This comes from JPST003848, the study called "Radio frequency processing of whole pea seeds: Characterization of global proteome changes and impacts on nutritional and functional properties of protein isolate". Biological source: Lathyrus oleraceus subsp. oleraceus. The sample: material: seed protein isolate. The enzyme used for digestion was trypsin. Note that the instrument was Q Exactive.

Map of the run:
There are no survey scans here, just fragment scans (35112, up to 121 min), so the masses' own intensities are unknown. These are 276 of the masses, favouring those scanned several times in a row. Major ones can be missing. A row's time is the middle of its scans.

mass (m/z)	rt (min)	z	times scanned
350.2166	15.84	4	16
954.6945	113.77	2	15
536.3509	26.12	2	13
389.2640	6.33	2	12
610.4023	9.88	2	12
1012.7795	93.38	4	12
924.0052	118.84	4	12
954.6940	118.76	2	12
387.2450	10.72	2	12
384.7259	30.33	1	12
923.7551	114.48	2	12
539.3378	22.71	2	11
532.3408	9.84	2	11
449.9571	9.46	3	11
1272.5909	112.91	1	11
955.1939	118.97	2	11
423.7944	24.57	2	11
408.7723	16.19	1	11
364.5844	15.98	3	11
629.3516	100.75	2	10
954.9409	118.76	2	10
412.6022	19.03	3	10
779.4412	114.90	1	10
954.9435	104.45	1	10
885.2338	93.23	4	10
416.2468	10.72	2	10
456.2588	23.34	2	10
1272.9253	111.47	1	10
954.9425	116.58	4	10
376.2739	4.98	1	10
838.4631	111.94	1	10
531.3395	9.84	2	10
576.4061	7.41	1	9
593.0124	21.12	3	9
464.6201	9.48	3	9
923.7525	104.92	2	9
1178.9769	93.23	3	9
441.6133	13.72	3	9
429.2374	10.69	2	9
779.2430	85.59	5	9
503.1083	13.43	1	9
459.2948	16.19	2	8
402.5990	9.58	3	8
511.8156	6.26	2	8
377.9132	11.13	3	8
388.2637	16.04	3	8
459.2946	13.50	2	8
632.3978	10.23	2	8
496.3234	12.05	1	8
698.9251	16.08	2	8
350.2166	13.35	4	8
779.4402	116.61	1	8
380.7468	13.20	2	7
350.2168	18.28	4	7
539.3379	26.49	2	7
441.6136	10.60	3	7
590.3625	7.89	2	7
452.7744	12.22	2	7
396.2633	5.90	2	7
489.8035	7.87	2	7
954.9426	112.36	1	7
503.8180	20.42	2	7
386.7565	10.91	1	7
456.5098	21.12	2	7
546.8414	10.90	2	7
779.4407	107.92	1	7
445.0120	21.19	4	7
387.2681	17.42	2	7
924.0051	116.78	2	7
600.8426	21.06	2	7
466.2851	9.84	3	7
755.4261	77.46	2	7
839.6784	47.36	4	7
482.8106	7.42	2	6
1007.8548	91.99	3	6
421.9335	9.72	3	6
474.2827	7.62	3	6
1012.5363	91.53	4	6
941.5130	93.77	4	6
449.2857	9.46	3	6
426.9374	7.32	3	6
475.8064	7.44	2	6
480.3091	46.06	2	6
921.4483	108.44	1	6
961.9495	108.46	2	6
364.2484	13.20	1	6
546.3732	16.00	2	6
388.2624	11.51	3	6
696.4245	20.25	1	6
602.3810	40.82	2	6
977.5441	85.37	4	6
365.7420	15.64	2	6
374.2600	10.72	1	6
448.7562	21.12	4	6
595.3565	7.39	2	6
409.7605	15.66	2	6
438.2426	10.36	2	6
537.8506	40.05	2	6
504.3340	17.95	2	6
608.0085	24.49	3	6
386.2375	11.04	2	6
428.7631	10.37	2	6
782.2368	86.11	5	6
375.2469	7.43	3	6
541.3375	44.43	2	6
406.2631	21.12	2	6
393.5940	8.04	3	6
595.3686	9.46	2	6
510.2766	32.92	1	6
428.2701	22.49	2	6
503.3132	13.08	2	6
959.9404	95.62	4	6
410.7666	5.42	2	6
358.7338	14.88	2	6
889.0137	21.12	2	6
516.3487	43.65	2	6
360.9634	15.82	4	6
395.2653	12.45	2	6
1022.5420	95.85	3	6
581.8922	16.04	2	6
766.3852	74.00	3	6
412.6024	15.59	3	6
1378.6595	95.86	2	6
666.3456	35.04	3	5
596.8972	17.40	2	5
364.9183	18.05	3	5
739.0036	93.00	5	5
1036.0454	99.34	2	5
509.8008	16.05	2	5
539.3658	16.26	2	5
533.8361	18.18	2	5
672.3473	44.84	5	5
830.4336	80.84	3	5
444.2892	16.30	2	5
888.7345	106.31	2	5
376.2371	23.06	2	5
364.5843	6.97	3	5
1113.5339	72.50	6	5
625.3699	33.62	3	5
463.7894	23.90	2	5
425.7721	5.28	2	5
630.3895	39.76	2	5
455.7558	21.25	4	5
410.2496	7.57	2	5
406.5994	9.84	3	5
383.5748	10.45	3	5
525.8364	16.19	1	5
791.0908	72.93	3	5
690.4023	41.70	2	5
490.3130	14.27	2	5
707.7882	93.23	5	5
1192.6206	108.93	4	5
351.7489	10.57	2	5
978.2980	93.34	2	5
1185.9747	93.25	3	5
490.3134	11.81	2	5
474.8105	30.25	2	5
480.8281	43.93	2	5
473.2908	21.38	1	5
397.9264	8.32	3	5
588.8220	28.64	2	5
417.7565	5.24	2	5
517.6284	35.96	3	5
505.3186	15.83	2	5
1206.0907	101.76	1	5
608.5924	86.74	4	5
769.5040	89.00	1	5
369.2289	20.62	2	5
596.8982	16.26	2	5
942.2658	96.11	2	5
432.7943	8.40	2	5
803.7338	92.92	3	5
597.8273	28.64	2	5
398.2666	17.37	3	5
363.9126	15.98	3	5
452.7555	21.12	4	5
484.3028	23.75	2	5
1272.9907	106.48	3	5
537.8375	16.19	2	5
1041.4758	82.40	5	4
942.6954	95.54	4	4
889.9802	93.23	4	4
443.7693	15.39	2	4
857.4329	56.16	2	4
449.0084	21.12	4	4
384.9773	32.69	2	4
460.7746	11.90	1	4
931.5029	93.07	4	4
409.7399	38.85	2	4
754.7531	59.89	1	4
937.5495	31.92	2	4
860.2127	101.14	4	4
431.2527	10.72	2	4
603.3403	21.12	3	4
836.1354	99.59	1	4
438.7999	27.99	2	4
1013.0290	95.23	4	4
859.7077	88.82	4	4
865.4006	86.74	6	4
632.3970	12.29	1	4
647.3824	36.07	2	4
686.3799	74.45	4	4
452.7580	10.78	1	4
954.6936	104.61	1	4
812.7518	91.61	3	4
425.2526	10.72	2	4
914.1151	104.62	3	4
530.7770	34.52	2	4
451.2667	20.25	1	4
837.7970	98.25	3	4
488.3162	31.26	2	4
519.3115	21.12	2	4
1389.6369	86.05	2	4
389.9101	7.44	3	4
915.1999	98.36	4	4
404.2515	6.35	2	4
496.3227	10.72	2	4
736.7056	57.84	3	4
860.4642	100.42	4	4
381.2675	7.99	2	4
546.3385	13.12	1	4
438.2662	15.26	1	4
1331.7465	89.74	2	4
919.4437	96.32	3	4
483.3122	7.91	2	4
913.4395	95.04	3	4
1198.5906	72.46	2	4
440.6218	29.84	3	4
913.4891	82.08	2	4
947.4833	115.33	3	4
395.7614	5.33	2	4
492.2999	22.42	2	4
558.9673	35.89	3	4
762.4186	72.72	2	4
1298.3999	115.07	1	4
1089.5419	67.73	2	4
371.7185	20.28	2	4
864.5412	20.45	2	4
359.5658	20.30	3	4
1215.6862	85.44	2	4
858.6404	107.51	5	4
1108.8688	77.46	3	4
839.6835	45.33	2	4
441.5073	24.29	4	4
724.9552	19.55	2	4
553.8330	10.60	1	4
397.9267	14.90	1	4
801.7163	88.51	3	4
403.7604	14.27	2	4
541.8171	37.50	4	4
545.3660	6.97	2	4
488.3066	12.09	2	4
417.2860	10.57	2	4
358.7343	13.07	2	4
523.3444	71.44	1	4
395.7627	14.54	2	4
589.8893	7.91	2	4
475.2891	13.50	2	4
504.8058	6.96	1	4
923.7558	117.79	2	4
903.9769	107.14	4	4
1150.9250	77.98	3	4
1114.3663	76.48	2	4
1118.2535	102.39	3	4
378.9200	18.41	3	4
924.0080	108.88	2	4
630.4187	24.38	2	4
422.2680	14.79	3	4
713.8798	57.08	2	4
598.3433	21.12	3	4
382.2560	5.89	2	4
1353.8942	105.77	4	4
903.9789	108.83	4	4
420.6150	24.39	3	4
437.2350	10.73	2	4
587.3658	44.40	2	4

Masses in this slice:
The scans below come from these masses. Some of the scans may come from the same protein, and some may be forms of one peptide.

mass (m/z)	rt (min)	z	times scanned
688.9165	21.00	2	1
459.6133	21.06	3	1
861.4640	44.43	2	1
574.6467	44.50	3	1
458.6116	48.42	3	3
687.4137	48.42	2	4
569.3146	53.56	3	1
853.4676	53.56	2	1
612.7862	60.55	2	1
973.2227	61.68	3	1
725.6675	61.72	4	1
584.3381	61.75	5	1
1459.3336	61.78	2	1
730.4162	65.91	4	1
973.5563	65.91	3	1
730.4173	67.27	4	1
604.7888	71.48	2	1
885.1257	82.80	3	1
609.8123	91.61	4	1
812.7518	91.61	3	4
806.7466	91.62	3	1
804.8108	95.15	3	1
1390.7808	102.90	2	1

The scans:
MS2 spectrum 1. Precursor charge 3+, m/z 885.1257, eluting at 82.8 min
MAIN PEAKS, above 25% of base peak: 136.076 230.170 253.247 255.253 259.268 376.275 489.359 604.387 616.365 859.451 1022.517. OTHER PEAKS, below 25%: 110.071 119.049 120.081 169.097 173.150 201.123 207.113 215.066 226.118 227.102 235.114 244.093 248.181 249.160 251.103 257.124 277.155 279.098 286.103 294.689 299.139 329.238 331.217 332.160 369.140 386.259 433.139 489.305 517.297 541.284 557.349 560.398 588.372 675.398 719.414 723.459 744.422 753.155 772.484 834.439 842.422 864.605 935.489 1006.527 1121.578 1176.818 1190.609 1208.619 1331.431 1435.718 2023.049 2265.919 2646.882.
Rank 1: [TMT6plex]-TWVQDYVSLYYATDN[Deamidated]DIK[TMT6plex] 0.99
Protein: Seed linoleate 9S-lipoxygenase-2 (LOX1.2, P14856)
Explained peaks: 376.28 -> y1, 489.36 -> y2, 604.39 -> y3, 719.41 -> y4, 834.44 -> y5, 935.49 -> y6, 1006.53 -> y7, 331.22 -> b1, 517.30 -> b2, 616.37 -> b3, 744.42 -> b4, 859.45 -> b5, 1022.52 -> b6, 1121.58 -> b7, 1208.62 -> b8, 842.42 -> b5-NH3, 1190.61 -> b8-H2O, 489.31 -> a2, 588.37 -> a3, 201.12 -> int. SL, 244.09 -> int. QD, 249.16 -> int. LY-CO, 251.10 -> int. DY-CO, 277.16 -> int. LY, 279.10 -> int. DY, 136.08 -> Imm-Y, 230.17 -> intact tag

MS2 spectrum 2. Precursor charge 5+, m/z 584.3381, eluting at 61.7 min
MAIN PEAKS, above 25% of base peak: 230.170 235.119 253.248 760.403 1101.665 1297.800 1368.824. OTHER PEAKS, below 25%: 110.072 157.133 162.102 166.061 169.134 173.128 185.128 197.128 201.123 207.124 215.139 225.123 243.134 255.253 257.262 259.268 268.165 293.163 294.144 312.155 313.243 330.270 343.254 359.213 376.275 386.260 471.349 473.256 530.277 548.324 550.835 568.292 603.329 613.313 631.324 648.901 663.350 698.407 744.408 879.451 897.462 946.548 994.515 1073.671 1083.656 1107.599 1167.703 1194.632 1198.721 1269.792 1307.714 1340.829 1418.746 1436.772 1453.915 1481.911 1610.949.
Rank 1: [TMT6plex]-ENGTLK[TMT6plex]PVAIELSLPHPDGDK[TMT6plex] 0.99
Protein: Seed linoleate 9S-lipoxygenase-2 (LOX1.2, P14856)
Explained peaks: 376.28 -> y1, 548.32 -> y3, 663.35 -> y4, 760.40 -> y5, 897.46 -> y6, 994.52 -> y7, 1107.60 -> y8, 1194.63 -> y9, 1307.71 -> y10, 359.21 -> b1, 473.26 -> b2, 530.28 -> b3, 631.32 -> b4, 744.41 -> b5, 1101.67 -> b6, 1198.72 -> b7, 1368.82 -> b9, 1481.91 -> b10, 1610.95 -> b11, 879.45 -> y6-H2O, 1418.75 -> y11-H2O, 613.31 -> b4-H2O, 1083.66 -> b6-H2O, 603.33 -> a4, 1073.67 -> a6, 1340.83 -> a9, 1453.92 -> a10, 157.13 -> int. AI-CO, 169.13 -> int. PV-CO, 173.13 -> int. LS-CO, 185.13 -> int. AI, 197.13 -> int. PV, 201.12 -> int. LS, 207.12 -> int. PH-CO, 215.14 -> int. TL, 225.12 -> int. IE-H2O, 235.12 -> int. PH, 243.13 -> int. IE, 268.17 -> int. PVA, 471.35 -> int. LK[TMT6plex], 110.07 -> Imm-H, 230.17 -> intact tag

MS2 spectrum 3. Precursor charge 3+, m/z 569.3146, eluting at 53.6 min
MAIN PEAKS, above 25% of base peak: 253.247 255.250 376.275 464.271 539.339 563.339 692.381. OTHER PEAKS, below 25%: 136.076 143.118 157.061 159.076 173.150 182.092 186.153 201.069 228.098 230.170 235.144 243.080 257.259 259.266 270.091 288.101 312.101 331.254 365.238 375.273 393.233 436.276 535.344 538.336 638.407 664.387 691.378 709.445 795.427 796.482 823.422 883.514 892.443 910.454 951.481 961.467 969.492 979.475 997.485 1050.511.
Rank 1: [TMT6plex]-YAVEMSSAVYK[TMT6plex] 0.99
Protein: Seed linoleate 9S-lipoxygenase-2 (LOX1.2, P14856)
Explained peaks: 376.28 -> y1, 539.34 -> y2, 638.41 -> y3, 709.45 -> y4, 796.48 -> y5, 883.51 -> y6, 393.23 -> b1, 464.27 -> b2, 563.34 -> b3, 692.38 -> b4, 823.42 -> b5, 910.45 -> b6, 997.49 -> b7, 892.44 -> b6-H2O, 979.48 -> b7-H2O, 1050.51 -> b8-H2O, 365.24 -> a1, 436.28 -> a2, 535.34 -> a3, 664.39 -> a4, 795.43 -> a5, 969.49 -> a7, 159.08 -> int. SA, 136.08 -> Imm-Y, 230.17 -> intact tag

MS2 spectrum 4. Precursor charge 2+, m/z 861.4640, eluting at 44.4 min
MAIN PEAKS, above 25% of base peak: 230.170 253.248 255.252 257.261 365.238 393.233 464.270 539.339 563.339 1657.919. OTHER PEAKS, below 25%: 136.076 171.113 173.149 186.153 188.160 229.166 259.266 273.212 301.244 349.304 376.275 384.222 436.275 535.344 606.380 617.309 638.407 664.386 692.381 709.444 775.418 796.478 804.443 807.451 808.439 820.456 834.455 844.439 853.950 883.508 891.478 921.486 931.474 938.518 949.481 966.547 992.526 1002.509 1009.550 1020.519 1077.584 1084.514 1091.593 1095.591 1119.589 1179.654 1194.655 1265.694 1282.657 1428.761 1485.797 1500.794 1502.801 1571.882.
Relative to scan 3, the neutral mass is about 15.99 Da heavier. Recurring here: that scan's b3, b4, y1, y2, y3, y4, y5 and y6.
Rank 1: [TMT6plex]-YAVEM[Oxidation]SSAVYK[TMT6plex] 0.99
Protein: Seed linoleate 9S-lipoxygenase-2 (LOX1.2, P14856)
Explained peaks: 376.28 -> y1, 539.34 -> y2, 638.41 -> y3, 709.44 -> y4, 796.48 -> y5, 883.51 -> y6, 393.23 -> b1, 464.27 -> b2, 563.34 -> b3, 692.38 -> b4, 1084.51 -> b8, 966.55 -> y7-CH4SO, 1095.59 -> y8-CH4SO, 1194.66 -> y9-CH4SO, 1265.69 -> y10-CH4SO, 775.42 -> b5-CH4SO, 949.48 -> b7-CH4SO, 1020.52 -> b8-CH4SO, 1119.59 -> b9-CH4SO, 1282.66 -> b10-CH4SO, 365.24 -> a1, 436.28 -> a2, 535.34 -> a3, 664.39 -> a4, 136.08 -> Imm-Y, 230.17 -> intact tag

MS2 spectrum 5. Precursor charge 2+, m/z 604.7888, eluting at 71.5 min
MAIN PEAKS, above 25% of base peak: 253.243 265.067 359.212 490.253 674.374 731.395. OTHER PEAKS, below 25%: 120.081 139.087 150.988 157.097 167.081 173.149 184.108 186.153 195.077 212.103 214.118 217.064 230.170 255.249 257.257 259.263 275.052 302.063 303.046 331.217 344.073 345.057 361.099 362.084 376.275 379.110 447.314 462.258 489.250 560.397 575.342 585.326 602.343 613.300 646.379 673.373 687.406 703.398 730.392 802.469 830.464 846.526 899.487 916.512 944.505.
Rank 1: [+229.1629]-EMLAGVNPC[+45.9877] 0.75; or another sequence or form 0.25
Protein: Seed linoleate 9S-lipoxygenase-2 (LOX1.2, P14856), if the peptide is right
Explained peaks: 265.07 -> y2, 379.11 -> y3, 359.21 -> b1, 490.25 -> b2, 674.37 -> b4, 731.40 -> b5, 830.46 -> b6, 944.51 -> b7, 361.10 -> y3-H2O, 362.08 -> y3-NH3, 585.33 -> b3-H2O, 331.22 -> a1, 462.26 -> a2, 575.34 -> a3, 646.38 -> a4, 703.40 -> a5, 802.47 -> a6, 916.51 -> a7, 157.10 -> int. GV, 184.11 -> int. NP-CO, 212.10 -> int. NP, 214.12 -> int. VN, 230.17 -> intact tag

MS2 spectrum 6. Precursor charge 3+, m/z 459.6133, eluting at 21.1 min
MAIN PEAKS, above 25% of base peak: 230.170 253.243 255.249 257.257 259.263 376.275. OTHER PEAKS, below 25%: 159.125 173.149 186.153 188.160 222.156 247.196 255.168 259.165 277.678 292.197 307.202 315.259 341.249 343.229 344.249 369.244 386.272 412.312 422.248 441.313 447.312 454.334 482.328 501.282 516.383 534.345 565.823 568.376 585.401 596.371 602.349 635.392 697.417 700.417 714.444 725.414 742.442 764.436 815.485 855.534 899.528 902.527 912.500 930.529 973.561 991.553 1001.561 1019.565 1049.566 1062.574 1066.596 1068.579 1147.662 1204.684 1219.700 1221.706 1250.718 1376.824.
Rank 1: [TMT6plex]-RINETSAK[TMT6plex] 0.99
Protein: Seed linoleate 9S-lipoxygenase-2 (LOX1.2, P14856)
Explained peaks: 376.28 -> y1, 447.31 -> y2, 534.35 -> y3, 635.39 -> y4, 764.44 -> y5, 991.55 -> y7, 386.27 -> b1, 307.20 -> b3++, 742.44 -> b4, 422.25 -> b5++, 930.53 -> b6, 1001.56 -> b7, 501.28 -> b7++, 259.17 -> y3-NH3++, 482.33 -> b2-NH3, 596.37 -> b3-NH3, 725.41 -> b4-NH3, 585.40 -> a3, 714.44 -> a4, 902.53 -> a6, 973.56 -> a7, 1376.82 -> p, 230.17 -> intact tag

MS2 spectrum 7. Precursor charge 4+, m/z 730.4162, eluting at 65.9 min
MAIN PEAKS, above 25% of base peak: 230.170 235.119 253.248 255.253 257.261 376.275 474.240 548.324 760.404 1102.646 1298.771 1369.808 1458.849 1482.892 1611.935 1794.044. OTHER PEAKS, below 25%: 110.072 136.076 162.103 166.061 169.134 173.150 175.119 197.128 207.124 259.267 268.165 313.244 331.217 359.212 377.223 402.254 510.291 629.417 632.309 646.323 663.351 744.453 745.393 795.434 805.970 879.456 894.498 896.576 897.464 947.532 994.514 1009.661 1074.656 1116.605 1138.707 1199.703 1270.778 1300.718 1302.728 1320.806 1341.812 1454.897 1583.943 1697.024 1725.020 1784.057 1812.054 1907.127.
Relative to scan 2, this peptide measures about 0.98 Da heavier. Shared peaks include that scan's b1, y1, y3, y4, y5, y6 and y7. Shifted by that mass: scan 2's b2 to 474.24, b4 to 632.31, b5 to 745.39, b6 to 1102.65, b7 to 1199.70.
Rank 1: [TMT6plex]-EN[Deamidated]GTLK[TMT6plex]PVAIELSLPHPDGDK[TMT6plex] 0.99
Protein: Seed linoleate 9S-lipoxygenase-2 (LOX1.2, P14856)
Explained peaks: 376.28 -> y1, 548.32 -> y3, 663.35 -> y4, 760.40 -> y5, 897.46 -> y6, 994.51 -> y7, 359.21 -> b1, 474.24 -> b2, 632.31 -> b4, 745.39 -> b5, 1102.65 -> b6, 1199.70 -> b7, 1298.77 -> b8, 1369.81 -> b9, 1482.89 -> b10, 1611.94 -> b11, 1725.02 -> b12, 1812.05 -> b13, 646.32 -> y4-NH3, 879.46 -> y6-H2O, 1794.04 -> b13-H2O, 1907.13 -> b14-H2O, 331.22 -> a1, 1074.66 -> a6, 1270.78 -> a8, 1341.81 -> a9, 1454.90 -> a10, 1583.94 -> a11, 1697.02 -> a12, 1784.06 -> a13, 169.13 -> int. PV-CO, 197.13 -> int. PV, 207.12 -> int. PH-CO, 235.12 -> int. PH, 268.17 -> int. PVA, 510.29 -> int. PVAIE, 629.42 -> int. GTLK[TMT6plex], 110.07 -> Imm-H, 230.17 -> intact tag

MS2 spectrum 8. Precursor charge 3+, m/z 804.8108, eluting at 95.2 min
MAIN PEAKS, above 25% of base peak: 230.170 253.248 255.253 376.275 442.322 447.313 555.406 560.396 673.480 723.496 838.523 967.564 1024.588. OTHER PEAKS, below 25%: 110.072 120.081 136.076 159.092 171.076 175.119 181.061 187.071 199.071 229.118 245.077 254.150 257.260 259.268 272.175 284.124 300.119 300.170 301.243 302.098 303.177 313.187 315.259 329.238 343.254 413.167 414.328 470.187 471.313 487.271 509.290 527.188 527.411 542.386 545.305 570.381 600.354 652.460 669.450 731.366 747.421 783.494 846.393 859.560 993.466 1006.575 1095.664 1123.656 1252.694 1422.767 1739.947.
Rank 1: [TMT6plex]-VILPADEGVESTIWLLAK[TMT6plex] 0.99
Protein: Seed linoleate 9S-lipoxygenase-2 (LOX1.2, P14856)
Explained peaks: 376.28 -> y1, 447.31 -> y2, 560.40 -> y3, 673.48 -> y4, 859.56 -> y5, 329.24 -> b1, 442.32 -> b2, 555.41 -> b3, 652.46 -> b4, 723.50 -> b5, 838.52 -> b6, 967.56 -> b7, 1024.59 -> b8, 1123.66 -> b9, 1252.69 -> b10, 1739.95 -> b14, 542.39 -> y3-H2O, 1006.58 -> b8-H2O, 1422.77 -> b12-H2O, 301.24 -> a1, 414.33 -> a2, 527.41 -> a3, 1095.66 -> a9, 187.07 -> int. AD, 229.12 -> int. VE, 245.08 -> int. DE, 272.18 -> int. IW-CO, 284.12 -> int. PAD, 300.17 -> int. IW, 302.10 -> int. DEG, 413.17 -> int. PADE, 470.19 -> int. PADEG, 159.09 -> Imm-W, 230.17 -> intact tag

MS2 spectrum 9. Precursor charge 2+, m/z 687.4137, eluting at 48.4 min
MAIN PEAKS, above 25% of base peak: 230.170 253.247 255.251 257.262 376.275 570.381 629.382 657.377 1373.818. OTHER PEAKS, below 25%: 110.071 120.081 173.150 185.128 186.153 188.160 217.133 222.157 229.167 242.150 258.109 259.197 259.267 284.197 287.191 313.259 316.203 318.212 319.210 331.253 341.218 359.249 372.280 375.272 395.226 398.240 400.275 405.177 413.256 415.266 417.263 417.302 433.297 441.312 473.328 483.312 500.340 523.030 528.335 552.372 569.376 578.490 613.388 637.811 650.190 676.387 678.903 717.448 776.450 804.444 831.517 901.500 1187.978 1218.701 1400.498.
Rank 1: [TMT6plex]-GLQEFPPK[TMT6plex] 0.99
Protein: Seed linoleate 9S-lipoxygenase-2 (LOX1.2, P14856)
Explained peaks: 376.28 -> y1, 473.33 -> y2, 570.38 -> y3, 717.45 -> y4, 287.19 -> b1, 400.28 -> b2, 528.34 -> b3, 657.38 -> b4, 804.44 -> b5, 901.50 -> b6, 359.25 -> y1-NH3, 552.37 -> y3-H2O, 259.20 -> a1, 372.28 -> a2, 500.34 -> a3, 629.38 -> a4, 776.45 -> a5, 678.90 -> p-NH3++, 1373.82 -> p, 242.15 -> int. LQ, 258.11 -> int. QE, 405.18 -> int. QEF, 120.08 -> Imm-F, 230.17 -> intact tag

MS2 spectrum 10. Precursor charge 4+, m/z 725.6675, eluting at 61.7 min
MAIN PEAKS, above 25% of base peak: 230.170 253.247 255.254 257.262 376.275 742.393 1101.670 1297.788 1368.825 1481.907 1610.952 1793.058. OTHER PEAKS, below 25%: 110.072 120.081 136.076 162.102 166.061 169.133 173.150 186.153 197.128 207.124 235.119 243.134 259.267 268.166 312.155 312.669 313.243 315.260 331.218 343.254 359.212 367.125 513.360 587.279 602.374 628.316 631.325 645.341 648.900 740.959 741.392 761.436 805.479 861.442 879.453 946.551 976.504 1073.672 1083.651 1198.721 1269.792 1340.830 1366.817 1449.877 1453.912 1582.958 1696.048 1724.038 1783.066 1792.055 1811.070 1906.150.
Rank 1: [TMT6plex]-ENGTLK[TMT6plex]PVAIELSLPHPD[Dehydrated]GDK[TMT6plex] 0.45; or [TMT6plex]-ENGTLK[TMT6plex]PVAIELSLPHPDGD[Dehydrated]K[TMT6plex] 0.45
Localization is not certain.
Protein: Seed linoleate 9S-lipoxygenase-2 (LOX1.2, P14856)
Explained peaks for the first candidate: 376.28 -> y1, 645.34 -> y4, 742.39 -> y5, 879.45 -> y6, 976.50 -> y7, 359.21 -> b1, 631.33 -> b4, 1101.67 -> b6, 1198.72 -> b7, 1297.79 -> b8, 1368.83 -> b9, 1481.91 -> b10, 1610.95 -> b11, 1724.04 -> b12, 1811.07 -> b13, 628.32 -> y4-NH3, 861.44 -> y6-H2O, 1083.65 -> b6-H2O, 1793.06 -> b13-H2O, 1906.15 -> b14-H2O, 331.22 -> a1, 1073.67 -> a6, 1269.79 -> a8, 1340.83 -> a9, 1453.91 -> a10, 1582.96 -> a11, 1696.05 -> a12, 1783.07 -> a13, 169.13 -> int. PV-CO, 197.13 -> int. PV, 207.12 -> int. PH-CO, 235.12 -> int. PH, 243.13 -> int. IE, 268.17 -> int. PVA, 367.13 -> int. PD[Dehydrated]GD, 110.07 -> Imm-H, 230.17 -> intact tag

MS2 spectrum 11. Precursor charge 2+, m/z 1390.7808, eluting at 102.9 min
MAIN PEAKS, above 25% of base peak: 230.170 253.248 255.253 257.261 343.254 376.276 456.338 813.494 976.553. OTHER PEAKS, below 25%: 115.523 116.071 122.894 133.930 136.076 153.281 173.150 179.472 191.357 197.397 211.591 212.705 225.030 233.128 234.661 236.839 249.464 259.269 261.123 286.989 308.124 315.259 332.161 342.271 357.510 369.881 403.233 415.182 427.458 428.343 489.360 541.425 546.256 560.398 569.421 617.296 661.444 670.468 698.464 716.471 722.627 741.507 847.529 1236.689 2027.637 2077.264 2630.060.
Rank 1: [TMT6plex]-LLIEDYPYAVDGLEIWTAIK[TMT6plex] 0.99
Protein: Seed linoleate 9S-lipoxygenase-2 (LOX1.2, P14856)
Explained peaks: 376.28 -> y1, 489.36 -> y2, 560.40 -> y3, 661.44 -> y4, 847.53 -> y5, 343.25 -> b1, 456.34 -> b2, 569.42 -> b3, 698.46 -> b4, 813.49 -> b5, 976.55 -> b6, 315.26 -> a1, 428.34 -> a2, 541.43 -> a3, 670.47 -> a4, 233.13 -> int. YP-CO, 261.12 -> int. YP, 332.16 -> int. PYA, 415.18 -> int. DGLE, 546.26 -> int. PYAVD, 136.08 -> Imm-Y, 230.17 -> intact tag

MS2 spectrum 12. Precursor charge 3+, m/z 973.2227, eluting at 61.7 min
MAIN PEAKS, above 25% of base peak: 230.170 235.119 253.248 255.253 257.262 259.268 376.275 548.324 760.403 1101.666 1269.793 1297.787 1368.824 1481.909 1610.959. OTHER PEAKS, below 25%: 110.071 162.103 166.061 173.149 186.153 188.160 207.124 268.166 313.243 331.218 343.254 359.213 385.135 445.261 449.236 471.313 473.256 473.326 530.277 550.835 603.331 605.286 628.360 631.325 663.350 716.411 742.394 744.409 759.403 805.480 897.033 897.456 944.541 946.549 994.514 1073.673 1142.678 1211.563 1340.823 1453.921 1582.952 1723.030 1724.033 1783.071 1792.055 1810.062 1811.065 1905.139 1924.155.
The same neutral mass as scan 2, in a different charge state and at about the same time. The peaks in common include that scan's b10, b11, y1, y3, y4, y5, y6 and y7.
Rank 1: [TMT6plex]-ENGTLK[TMT6plex]PVAIELSLPHPDGDK[TMT6plex] 0.99
Protein: Seed linoleate 9S-lipoxygenase-2 (LOX1.2, P14856)
Explained peaks: 376.28 -> y1, 548.32 -> y3, 663.35 -> y4, 760.40 -> y5, 897.46 -> y6, 449.24 -> y6++, 994.51 -> y7, 359.21 -> b1, 473.26 -> b2, 530.28 -> b3, 631.33 -> b4, 744.41 -> b5, 1101.67 -> b6, 1297.79 -> b8, 1368.82 -> b9, 1481.91 -> b10, 1610.96 -> b11, 1724.03 -> b12, 1811.07 -> b13, 1924.16 -> b14, 742.39 -> y5-H2O, 897.03 -> b13-H2O++, 331.22 -> a1, 445.26 -> a2, 603.33 -> a4, 716.41 -> a5, 1073.67 -> a6, 1269.79 -> a8, 1340.82 -> a9, 1453.92 -> a10, 1582.95 -> a11, 1783.07 -> a13, 207.12 -> int. PH-CO, 235.12 -> int. PH, 268.17 -> int. PVA, 385.14 -> int. PDGD, 110.07 -> Imm-H, 230.17 -> intact tag

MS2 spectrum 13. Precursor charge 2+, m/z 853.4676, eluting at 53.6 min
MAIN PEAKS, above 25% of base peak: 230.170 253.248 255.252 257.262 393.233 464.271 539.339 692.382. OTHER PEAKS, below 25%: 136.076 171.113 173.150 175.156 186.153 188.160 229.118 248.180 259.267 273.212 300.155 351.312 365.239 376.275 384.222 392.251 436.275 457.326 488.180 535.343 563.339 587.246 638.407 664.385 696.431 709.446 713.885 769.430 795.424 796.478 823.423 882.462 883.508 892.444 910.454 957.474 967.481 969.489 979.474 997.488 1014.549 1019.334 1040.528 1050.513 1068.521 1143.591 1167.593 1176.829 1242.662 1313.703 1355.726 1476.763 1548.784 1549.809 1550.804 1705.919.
Same neutral mass as scan 3, in a different charge state and at about the same time. The peaks in common include that scan's b6, b7, y1, y2, y3, y4, y5 and y6.
Rank 1: [TMT6plex]-YAVEMSSAVYK[TMT6plex] 0.99
Protein: Seed linoleate 9S-lipoxygenase-2 (LOX1.2, P14856)
Explained peaks: 376.28 -> y1, 539.34 -> y2, 638.41 -> y3, 709.45 -> y4, 796.48 -> y5, 883.51 -> y6, 1014.55 -> y7, 1143.59 -> y8, 1242.66 -> y9, 1313.70 -> y10, 393.23 -> b1, 464.27 -> b2, 563.34 -> b3, 692.38 -> b4, 823.42 -> b5, 910.45 -> b6, 997.49 -> b7, 1068.52 -> b8, 1167.59 -> b9, 892.44 -> b6-H2O, 979.47 -> b7-H2O, 1050.51 -> b8-H2O, 365.24 -> a1, 436.28 -> a2, 535.34 -> a3, 664.39 -> a4, 795.42 -> a5, 882.46 -> a6, 969.49 -> a7, 1040.53 -> a8, 1705.92 -> p, 171.11 -> int. AV, 229.12 -> int. VE, 300.16 -> int. AVE, 136.08 -> Imm-Y, 230.17 -> intact tag

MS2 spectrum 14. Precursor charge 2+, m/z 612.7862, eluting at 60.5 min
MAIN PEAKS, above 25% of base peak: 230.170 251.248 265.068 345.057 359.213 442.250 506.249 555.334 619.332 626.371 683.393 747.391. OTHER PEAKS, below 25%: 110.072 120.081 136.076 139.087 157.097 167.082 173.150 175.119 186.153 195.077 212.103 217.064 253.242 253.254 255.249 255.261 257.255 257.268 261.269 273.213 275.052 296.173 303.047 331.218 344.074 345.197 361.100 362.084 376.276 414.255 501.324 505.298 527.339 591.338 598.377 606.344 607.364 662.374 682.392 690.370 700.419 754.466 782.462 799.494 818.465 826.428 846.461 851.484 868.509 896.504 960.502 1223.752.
Rank 1: [+229.1629]-EM[+15.9949]LAGVNPC[+45.9877] 0.80; or another sequence or form 0.20
Protein: Seed linoleate 9S-lipoxygenase-2 (LOX1.2, P14856), if the peptide is right
Explained peaks: 265.07 -> y2, 359.21 -> b1, 506.25 -> b2, 619.33 -> b3, 690.37 -> b4, 747.39 -> b5, 846.46 -> b6, 960.50 -> b7, 361.10 -> y3-H2O, 362.08 -> y3-NH3, 442.25 -> b2-CH4SO, 555.33 -> b3-CH4SO, 626.37 -> b4-CH4SO, 683.39 -> b5-CH4SO, 782.46 -> b6-CH4SO, 896.50 -> b7-CH4SO, 331.22 -> a1, 591.34 -> a3, 662.37 -> a4, 818.47 -> a6, 230.17 -> intact tag

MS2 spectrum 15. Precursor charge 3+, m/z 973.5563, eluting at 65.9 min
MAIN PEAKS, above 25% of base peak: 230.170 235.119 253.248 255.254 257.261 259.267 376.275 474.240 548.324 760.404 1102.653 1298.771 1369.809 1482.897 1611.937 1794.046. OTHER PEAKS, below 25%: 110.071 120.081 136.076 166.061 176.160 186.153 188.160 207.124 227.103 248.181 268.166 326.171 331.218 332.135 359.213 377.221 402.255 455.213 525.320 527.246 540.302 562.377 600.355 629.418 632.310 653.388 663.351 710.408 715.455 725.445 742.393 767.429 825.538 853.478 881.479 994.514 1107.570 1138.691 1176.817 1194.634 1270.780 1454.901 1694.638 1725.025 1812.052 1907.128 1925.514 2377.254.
Same neutral mass as scan 7, in a different charge state and at about the same time. The peaks in common include that scan's b11, b12, b13, y1, y3, y4, y5 and y7.
Rank 1: [TMT6plex]-EN[Deamidated]GTLK[TMT6plex]PVAIELSLPHPDGDK[TMT6plex] 0.99
Protein: Seed linoleate 9S-lipoxygenase-2 (LOX1.2, P14856)
Explained peaks: 376.28 -> y1, 548.32 -> y3, 663.35 -> y4, 760.40 -> y5, 994.51 -> y7, 1194.63 -> y9, 359.21 -> b1, 474.24 -> b2, 632.31 -> b4, 1102.65 -> b6, 600.36 -> b7++, 1298.77 -> b8, 1369.81 -> b9, 1482.90 -> b10, 1611.94 -> b11, 1725.03 -> b12, 1812.05 -> b13, 742.39 -> y5-H2O, 1794.05 -> b13-H2O, 1907.13 -> b14-H2O, 331.22 -> a1, 1270.78 -> a8, 1454.90 -> a10, 207.12 -> int. PH-CO, 235.12 -> int. PH, 268.17 -> int. PVA, 629.42 -> int. GTLK[TMT6plex], 110.07 -> Imm-H, 230.17 -> intact tag

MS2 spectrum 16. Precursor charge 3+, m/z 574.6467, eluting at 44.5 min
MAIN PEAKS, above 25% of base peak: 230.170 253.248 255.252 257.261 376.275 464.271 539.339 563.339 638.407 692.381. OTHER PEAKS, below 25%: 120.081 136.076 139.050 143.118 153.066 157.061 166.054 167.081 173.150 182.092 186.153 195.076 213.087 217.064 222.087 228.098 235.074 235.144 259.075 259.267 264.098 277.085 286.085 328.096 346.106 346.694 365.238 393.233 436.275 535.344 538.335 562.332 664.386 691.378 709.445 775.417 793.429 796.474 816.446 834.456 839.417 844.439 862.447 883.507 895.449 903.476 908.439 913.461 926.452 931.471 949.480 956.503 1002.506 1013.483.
Same neutral mass as scan 4, at another charge and at about the same time. Recurring here: that scan's b3, b4, y1, y2, y3, y4, y5 and y6.
Rank 1: [TMT6plex]-YAVEM[Oxidation]SSAVYK[TMT6plex] 0.99
Protein: Seed linoleate 9S-lipoxygenase-2 (LOX1.2, P14856)
Explained peaks: 376.28 -> y1, 539.34 -> y2, 638.41 -> y3, 709.45 -> y4, 796.47 -> y5, 883.51 -> y6, 393.23 -> b1, 464.27 -> b2, 563.34 -> b3, 692.38 -> b4, 839.42 -> b5, 926.45 -> b6, 1013.48 -> b7, 775.42 -> b5-CH4SO, 862.45 -> b6-CH4SO, 908.44 -> b6-H2O, 949.48 -> b7-CH4SO, 365.24 -> a1, 436.28 -> a2, 535.34 -> a3, 664.39 -> a4, 217.06 -> int. M[Oxidation]S-H2O, 235.07 -> int. M[Oxidation]S, 259.08 -> int. EM[Oxidation]-H2O, 277.09 -> int. EM[Oxidation], 136.08 -> Imm-Y, 230.17 -> intact tag

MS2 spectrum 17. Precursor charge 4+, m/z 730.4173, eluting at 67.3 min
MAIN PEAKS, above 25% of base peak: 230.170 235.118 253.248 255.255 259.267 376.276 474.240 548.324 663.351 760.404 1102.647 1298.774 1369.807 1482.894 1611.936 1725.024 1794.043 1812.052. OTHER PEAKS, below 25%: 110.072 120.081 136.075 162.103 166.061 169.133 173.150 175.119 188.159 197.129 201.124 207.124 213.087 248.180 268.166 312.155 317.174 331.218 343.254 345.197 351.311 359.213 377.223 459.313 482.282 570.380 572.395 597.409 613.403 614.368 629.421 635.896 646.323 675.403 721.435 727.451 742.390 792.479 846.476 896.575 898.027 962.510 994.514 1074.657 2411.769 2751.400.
The same precursor as scan 7. The peaks in common include that scan's b11, b12, b13, y1, y3, y4, y5 and y7.
Rank 1: [TMT6plex]-EN[Deamidated]GTLK[TMT6plex]PVAIELSLPHPDGDK[TMT6plex] 0.99
Protein: Seed linoleate 9S-lipoxygenase-2 (LOX1.2, P14856)
Explained peaks: 376.28 -> y1, 548.32 -> y3, 663.35 -> y4, 760.40 -> y5, 994.51 -> y7, 359.21 -> b1, 474.24 -> b2, 1102.65 -> b6, 1298.77 -> b8, 1369.81 -> b9, 1482.89 -> b10, 1611.94 -> b11, 1725.02 -> b12, 1812.05 -> b13, 646.32 -> y4-NH3, 742.39 -> y5-H2O, 1794.04 -> b13-H2O, 331.22 -> a1, 1074.66 -> a6, 169.13 -> int. PV-CO, 197.13 -> int. PV, 201.12 -> int. LS, 207.12 -> int. PH-CO, 213.09 -> int. PD, 235.12 -> int. PH, 268.17 -> int. PVA, 572.40 -> int. TLK[TMT6plex], 629.42 -> int. GTLK[TMT6plex], 110.07 -> Imm-H, 230.17 -> intact tag

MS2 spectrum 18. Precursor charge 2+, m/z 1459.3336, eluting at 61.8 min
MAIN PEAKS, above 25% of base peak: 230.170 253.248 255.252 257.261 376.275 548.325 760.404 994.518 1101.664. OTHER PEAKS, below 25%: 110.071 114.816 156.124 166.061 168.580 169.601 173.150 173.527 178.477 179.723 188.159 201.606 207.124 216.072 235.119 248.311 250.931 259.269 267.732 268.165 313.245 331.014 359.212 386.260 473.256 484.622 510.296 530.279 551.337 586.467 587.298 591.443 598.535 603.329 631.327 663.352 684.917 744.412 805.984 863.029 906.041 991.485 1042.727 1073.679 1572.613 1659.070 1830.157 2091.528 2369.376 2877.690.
The same neutral mass as scan 2, at another charge and at about the same time. The peaks in common include scan 2's b4, b5, b6, y1, y3, y4, y5 and y7.
Rank 1: [TMT6plex]-ENGTLK[TMT6plex]PVAIELSLPHPDGDK[TMT6plex] 0.99
Protein: Seed linoleate 9S-lipoxygenase-2 (LOX1.2, P14856)
Explained peaks: 376.28 -> y1, 548.33 -> y3, 663.35 -> y4, 760.40 -> y5, 994.52 -> y7, 359.21 -> b1, 473.26 -> b2, 530.28 -> b3, 631.33 -> b4, 744.41 -> b5, 1101.66 -> b6, 805.98 -> b11++, 906.04 -> b13++, 603.33 -> a4, 1073.68 -> a6, 268.17 -> int. PVA, 510.30 -> int. PVAIE, 110.07 -> Imm-H, 230.17 -> intact tag

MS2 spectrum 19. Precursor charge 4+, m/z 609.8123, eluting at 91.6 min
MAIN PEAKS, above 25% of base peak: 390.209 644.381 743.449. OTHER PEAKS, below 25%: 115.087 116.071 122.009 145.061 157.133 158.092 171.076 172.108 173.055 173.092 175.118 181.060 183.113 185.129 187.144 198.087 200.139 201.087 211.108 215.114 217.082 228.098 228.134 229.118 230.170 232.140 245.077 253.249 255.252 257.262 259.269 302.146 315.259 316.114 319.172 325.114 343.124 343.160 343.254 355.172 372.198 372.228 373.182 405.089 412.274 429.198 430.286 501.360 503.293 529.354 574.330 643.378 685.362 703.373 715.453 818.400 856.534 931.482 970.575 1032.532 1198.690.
Rank 1: [+229.1629]-ISVDVLNLDGC[+45.9877]TIDEALASGR 0.90
Protein: Seed linoleate 9S-lipoxygenase-2 (LOX1.2, P14856)
Explained peaks: 175.12 -> y1, 232.14 -> y2, 319.17 -> y3, 390.21 -> y4, 503.29 -> y5, 574.33 -> y6, 703.37 -> y7, 818.40 -> y8, 931.48 -> y9, 1032.53 -> y10, 343.25 -> b1, 430.29 -> b2, 529.35 -> b3, 644.38 -> b4, 743.45 -> b5, 856.53 -> b6, 970.58 -> b7, 1198.69 -> b9, 158.09 -> y1-NH3, 215.11 -> y2-NH3, 302.15 -> y3-NH3, 372.20 -> y4-H2O, 373.18 -> y4-NH3, 685.36 -> y7-H2O, 412.27 -> b2-H2O, 315.26 -> a1, 501.36 -> a3, 715.45 -> a5, 145.06 -> int. SG, 157.13 -> int. AL-CO, 173.06 -> int. DG, 173.09 -> int. EA-CO, 185.13 -> int. AL, 200.14 -> int. LN-CO, 201.09 -> int. EA, 217.08 -> int. DE-CO, 228.13 -> int. LN, 229.12 -> int. LD, 245.08 -> int. DE, 316.11 -> int. DEA, 343.16 -> int. NLD, 429.20 -> int. IDEA, 230.17 -> intact tag

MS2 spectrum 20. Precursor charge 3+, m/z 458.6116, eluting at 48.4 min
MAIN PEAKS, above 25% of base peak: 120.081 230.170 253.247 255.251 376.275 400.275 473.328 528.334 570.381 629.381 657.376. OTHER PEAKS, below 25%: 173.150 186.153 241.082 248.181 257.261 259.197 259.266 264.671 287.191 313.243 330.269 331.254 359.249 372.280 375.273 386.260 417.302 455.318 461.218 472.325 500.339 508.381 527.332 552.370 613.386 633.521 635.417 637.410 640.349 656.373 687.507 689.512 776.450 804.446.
Same neutral mass as scan 9, in a different charge state and at about the same time. The peaks in common include scan 9's b1, b2, b3, b4, b5, y1, y2 and y3.
Rank 1: [TMT6plex]-GLQEFPPK[TMT6plex] 0.99
Protein: Seed linoleate 9S-lipoxygenase-2 (LOX1.2, P14856)
Explained peaks: 376.28 -> y1, 473.33 -> y2, 570.38 -> y3, 287.19 -> b1, 400.28 -> b2, 528.33 -> b3, 657.38 -> b4, 804.45 -> b5, 359.25 -> y1-NH3, 455.32 -> y2-H2O, 552.37 -> y3-H2O, 640.35 -> b4-NH3, 259.20 -> a1, 372.28 -> a2, 500.34 -> a3, 629.38 -> a4, 776.45 -> a5, 120.08 -> Imm-F, 230.17 -> intact tag

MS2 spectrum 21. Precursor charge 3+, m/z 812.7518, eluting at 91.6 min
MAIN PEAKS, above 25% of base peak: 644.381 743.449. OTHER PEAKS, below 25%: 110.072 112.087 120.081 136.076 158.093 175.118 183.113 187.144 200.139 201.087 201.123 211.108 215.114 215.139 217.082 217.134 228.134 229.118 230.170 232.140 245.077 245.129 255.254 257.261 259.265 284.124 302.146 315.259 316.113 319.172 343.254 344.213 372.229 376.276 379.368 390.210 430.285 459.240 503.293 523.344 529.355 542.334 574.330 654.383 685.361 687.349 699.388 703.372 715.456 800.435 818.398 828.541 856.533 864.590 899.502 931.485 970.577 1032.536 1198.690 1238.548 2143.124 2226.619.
The same neutral mass as scan 19, at another charge and at about the same time. The peaks in common include that scan's y3, y4, y5, y6, y7, y8, y9 and y10.
Rank 1: [+229.1629]-ISVDVLNLDGC[+45.9877]TIDEALASGR 0.90
Protein: Seed linoleate 9S-lipoxygenase-2 (LOX1.2, P14856)
Explained peaks: 175.12 -> y1, 232.14 -> y2, 319.17 -> y3, 390.21 -> y4, 503.29 -> y5, 574.33 -> y6, 703.37 -> y7, 818.40 -> y8, 931.49 -> y9, 1032.54 -> y10, 1238.55 -> y12, 343.25 -> b1, 430.29 -> b2, 529.36 -> b3, 644.38 -> b4, 743.45 -> b5, 856.53 -> b6, 970.58 -> b7, 1198.69 -> b9, 158.09 -> y1-NH3, 215.11 -> y2-NH3, 302.15 -> y3-NH3, 685.36 -> y7-H2O, 315.26 -> a1, 715.46 -> a5, 828.54 -> a6, 187.14 -> int. TI-CO, 200.14 -> int. LN-CO, 201.09 -> int. EA, 201.12 -> int. LD-CO, 215.14 -> int. TI, 217.08 -> int. DE-CO, 228.13 -> int. LN, 229.12 -> int. LD, 245.08 -> int. DE, 316.11 -> int. DEA, 112.09 -> Imm-R-NH3, 230.17 -> intact tag

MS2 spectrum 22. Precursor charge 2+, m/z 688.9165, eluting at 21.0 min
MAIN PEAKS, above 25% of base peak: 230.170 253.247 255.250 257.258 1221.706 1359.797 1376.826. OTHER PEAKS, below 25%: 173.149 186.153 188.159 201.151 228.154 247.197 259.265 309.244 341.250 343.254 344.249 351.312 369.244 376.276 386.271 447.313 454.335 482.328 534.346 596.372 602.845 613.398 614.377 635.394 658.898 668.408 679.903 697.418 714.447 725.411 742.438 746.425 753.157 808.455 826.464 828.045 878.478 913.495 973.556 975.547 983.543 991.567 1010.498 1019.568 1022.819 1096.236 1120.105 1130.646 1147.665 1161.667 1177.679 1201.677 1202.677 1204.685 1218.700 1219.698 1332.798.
The same neutral mass as scan 6, at another charge and at about the same time. Shared peaks include that scan's b1, b4, y1, y2, y3, y4 and y7.
Rank 1: [TMT6plex]-RINETSAK[TMT6plex] 0.90
Protein: Seed linoleate 9S-lipoxygenase-2 (LOX1.2, P14856)
Explained peaks: 376.28 -> y1, 447.31 -> y2, 534.35 -> y3, 635.39 -> y4, 878.48 -> y6, 991.57 -> y7, 386.27 -> b1, 613.40 -> b3, 742.44 -> b4, 746.43 -> y5-H2O, 973.56 -> y7-H2O, 482.33 -> b2-NH3, 596.37 -> b3-NH3, 725.41 -> b4-NH3, 826.46 -> b5-NH3, 913.50 -> b6-NH3, 983.54 -> b7-H2O, 714.45 -> a4, 1376.83 -> p, 230.17 -> intact tag

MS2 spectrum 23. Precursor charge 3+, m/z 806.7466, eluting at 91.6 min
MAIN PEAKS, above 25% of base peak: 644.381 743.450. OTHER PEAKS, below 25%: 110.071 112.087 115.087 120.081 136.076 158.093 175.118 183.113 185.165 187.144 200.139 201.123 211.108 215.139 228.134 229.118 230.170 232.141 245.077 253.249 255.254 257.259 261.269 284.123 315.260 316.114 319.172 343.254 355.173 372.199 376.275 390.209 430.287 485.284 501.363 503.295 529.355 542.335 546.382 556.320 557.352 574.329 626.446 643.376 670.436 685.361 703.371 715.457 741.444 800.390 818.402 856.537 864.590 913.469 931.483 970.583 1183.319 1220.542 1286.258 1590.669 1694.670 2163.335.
Rank 1: unidentified

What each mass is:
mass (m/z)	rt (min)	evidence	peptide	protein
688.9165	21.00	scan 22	[TMT6plex]-RINETSAK[TMT6plex]	LOX1.2
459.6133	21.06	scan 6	[TMT6plex]-RINETSAK[TMT6plex]	LOX1.2
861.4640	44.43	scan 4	[TMT6plex]-YAVEM[Oxidation]SSAVYK[TMT6plex]	LOX1.2
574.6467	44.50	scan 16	[TMT6plex]-YAVEM[Oxidation]SSAVYK[TMT6plex]	LOX1.2
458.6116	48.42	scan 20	[TMT6plex]-GLQEFPPK[TMT6plex]	LOX1.2
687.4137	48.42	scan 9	[TMT6plex]-GLQEFPPK[TMT6plex]	LOX1.2
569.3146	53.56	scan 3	[TMT6plex]-YAVEMSSAVYK[TMT6plex]	LOX1.2
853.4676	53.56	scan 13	[TMT6plex]-YAVEMSSAVYK[TMT6plex]	LOX1.2
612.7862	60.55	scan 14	[+229.1629]-EM[+15.9949]LAGVNPC[+45.9877] (uncertain)	LOX1.2, if the peptide is right
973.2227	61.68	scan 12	[TMT6plex]-ENGTLK[TMT6plex]PVAIELSLPHPDGDK[TMT6plex]	LOX1.2
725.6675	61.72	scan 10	[TMT6plex]-ENGTLK[TMT6plex]PVAIELSLPHPD[Dehydrated]GDK[TMT6plex] (site uncertain)	LOX1.2
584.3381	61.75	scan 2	[TMT6plex]-ENGTLK[TMT6plex]PVAIELSLPHPDGDK[TMT6plex]	LOX1.2
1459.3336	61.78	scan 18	[TMT6plex]-ENGTLK[TMT6plex]PVAIELSLPHPDGDK[TMT6plex]	LOX1.2
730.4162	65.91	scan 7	[TMT6plex]-EN[Deamidated]GTLK[TMT6plex]PVAIELSLPHPDGDK[TMT6plex]	LOX1.2
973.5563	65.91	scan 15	[TMT6plex]-EN[Deamidated]GTLK[TMT6plex]PVAIELSLPHPDGDK[TMT6plex]	LOX1.2
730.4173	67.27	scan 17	[TMT6plex]-EN[Deamidated]GTLK[TMT6plex]PVAIELSLPHPDGDK[TMT6plex]	LOX1.2
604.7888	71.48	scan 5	[+229.1629]-EMLAGVNPC[+45.9877] (uncertain)	LOX1.2, if the peptide is right
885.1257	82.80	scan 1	[TMT6plex]-TWVQDYVSLYYATDN[Deamidated]DIK[TMT6plex]	LOX1.2
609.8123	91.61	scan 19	[+229.1629]-ISVDVLNLDGC[+45.9877]TIDEALASGR	LOX1.2
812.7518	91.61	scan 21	[+229.1629]-ISVDVLNLDGC[+45.9877]TIDEALASGR	LOX1.2
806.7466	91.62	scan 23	not assigned	-
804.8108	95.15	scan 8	[TMT6plex]-VILPADEGVESTIWLLAK[TMT6plex]	LOX1.2
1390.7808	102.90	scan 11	[TMT6plex]-LLIEDYPYAVDGLEIWTAIK[TMT6plex]	LOX1.2

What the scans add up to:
- Scans 1, 2, 3, 4, 6, 7, 8, 9, 10, 11, 12, 13, 15, 16, 17, 18, 19, 20, 21 and 22: 8 peptides of Seed linoleate 9S-lipoxygenase-2 (LOX1.2, P14856). These scans cover residues 387-394, 409-429, 445-452, 464-484, 491-508, 588-598 and 629-666 of its 864 residues. Scans 5 and 14 may belong here too.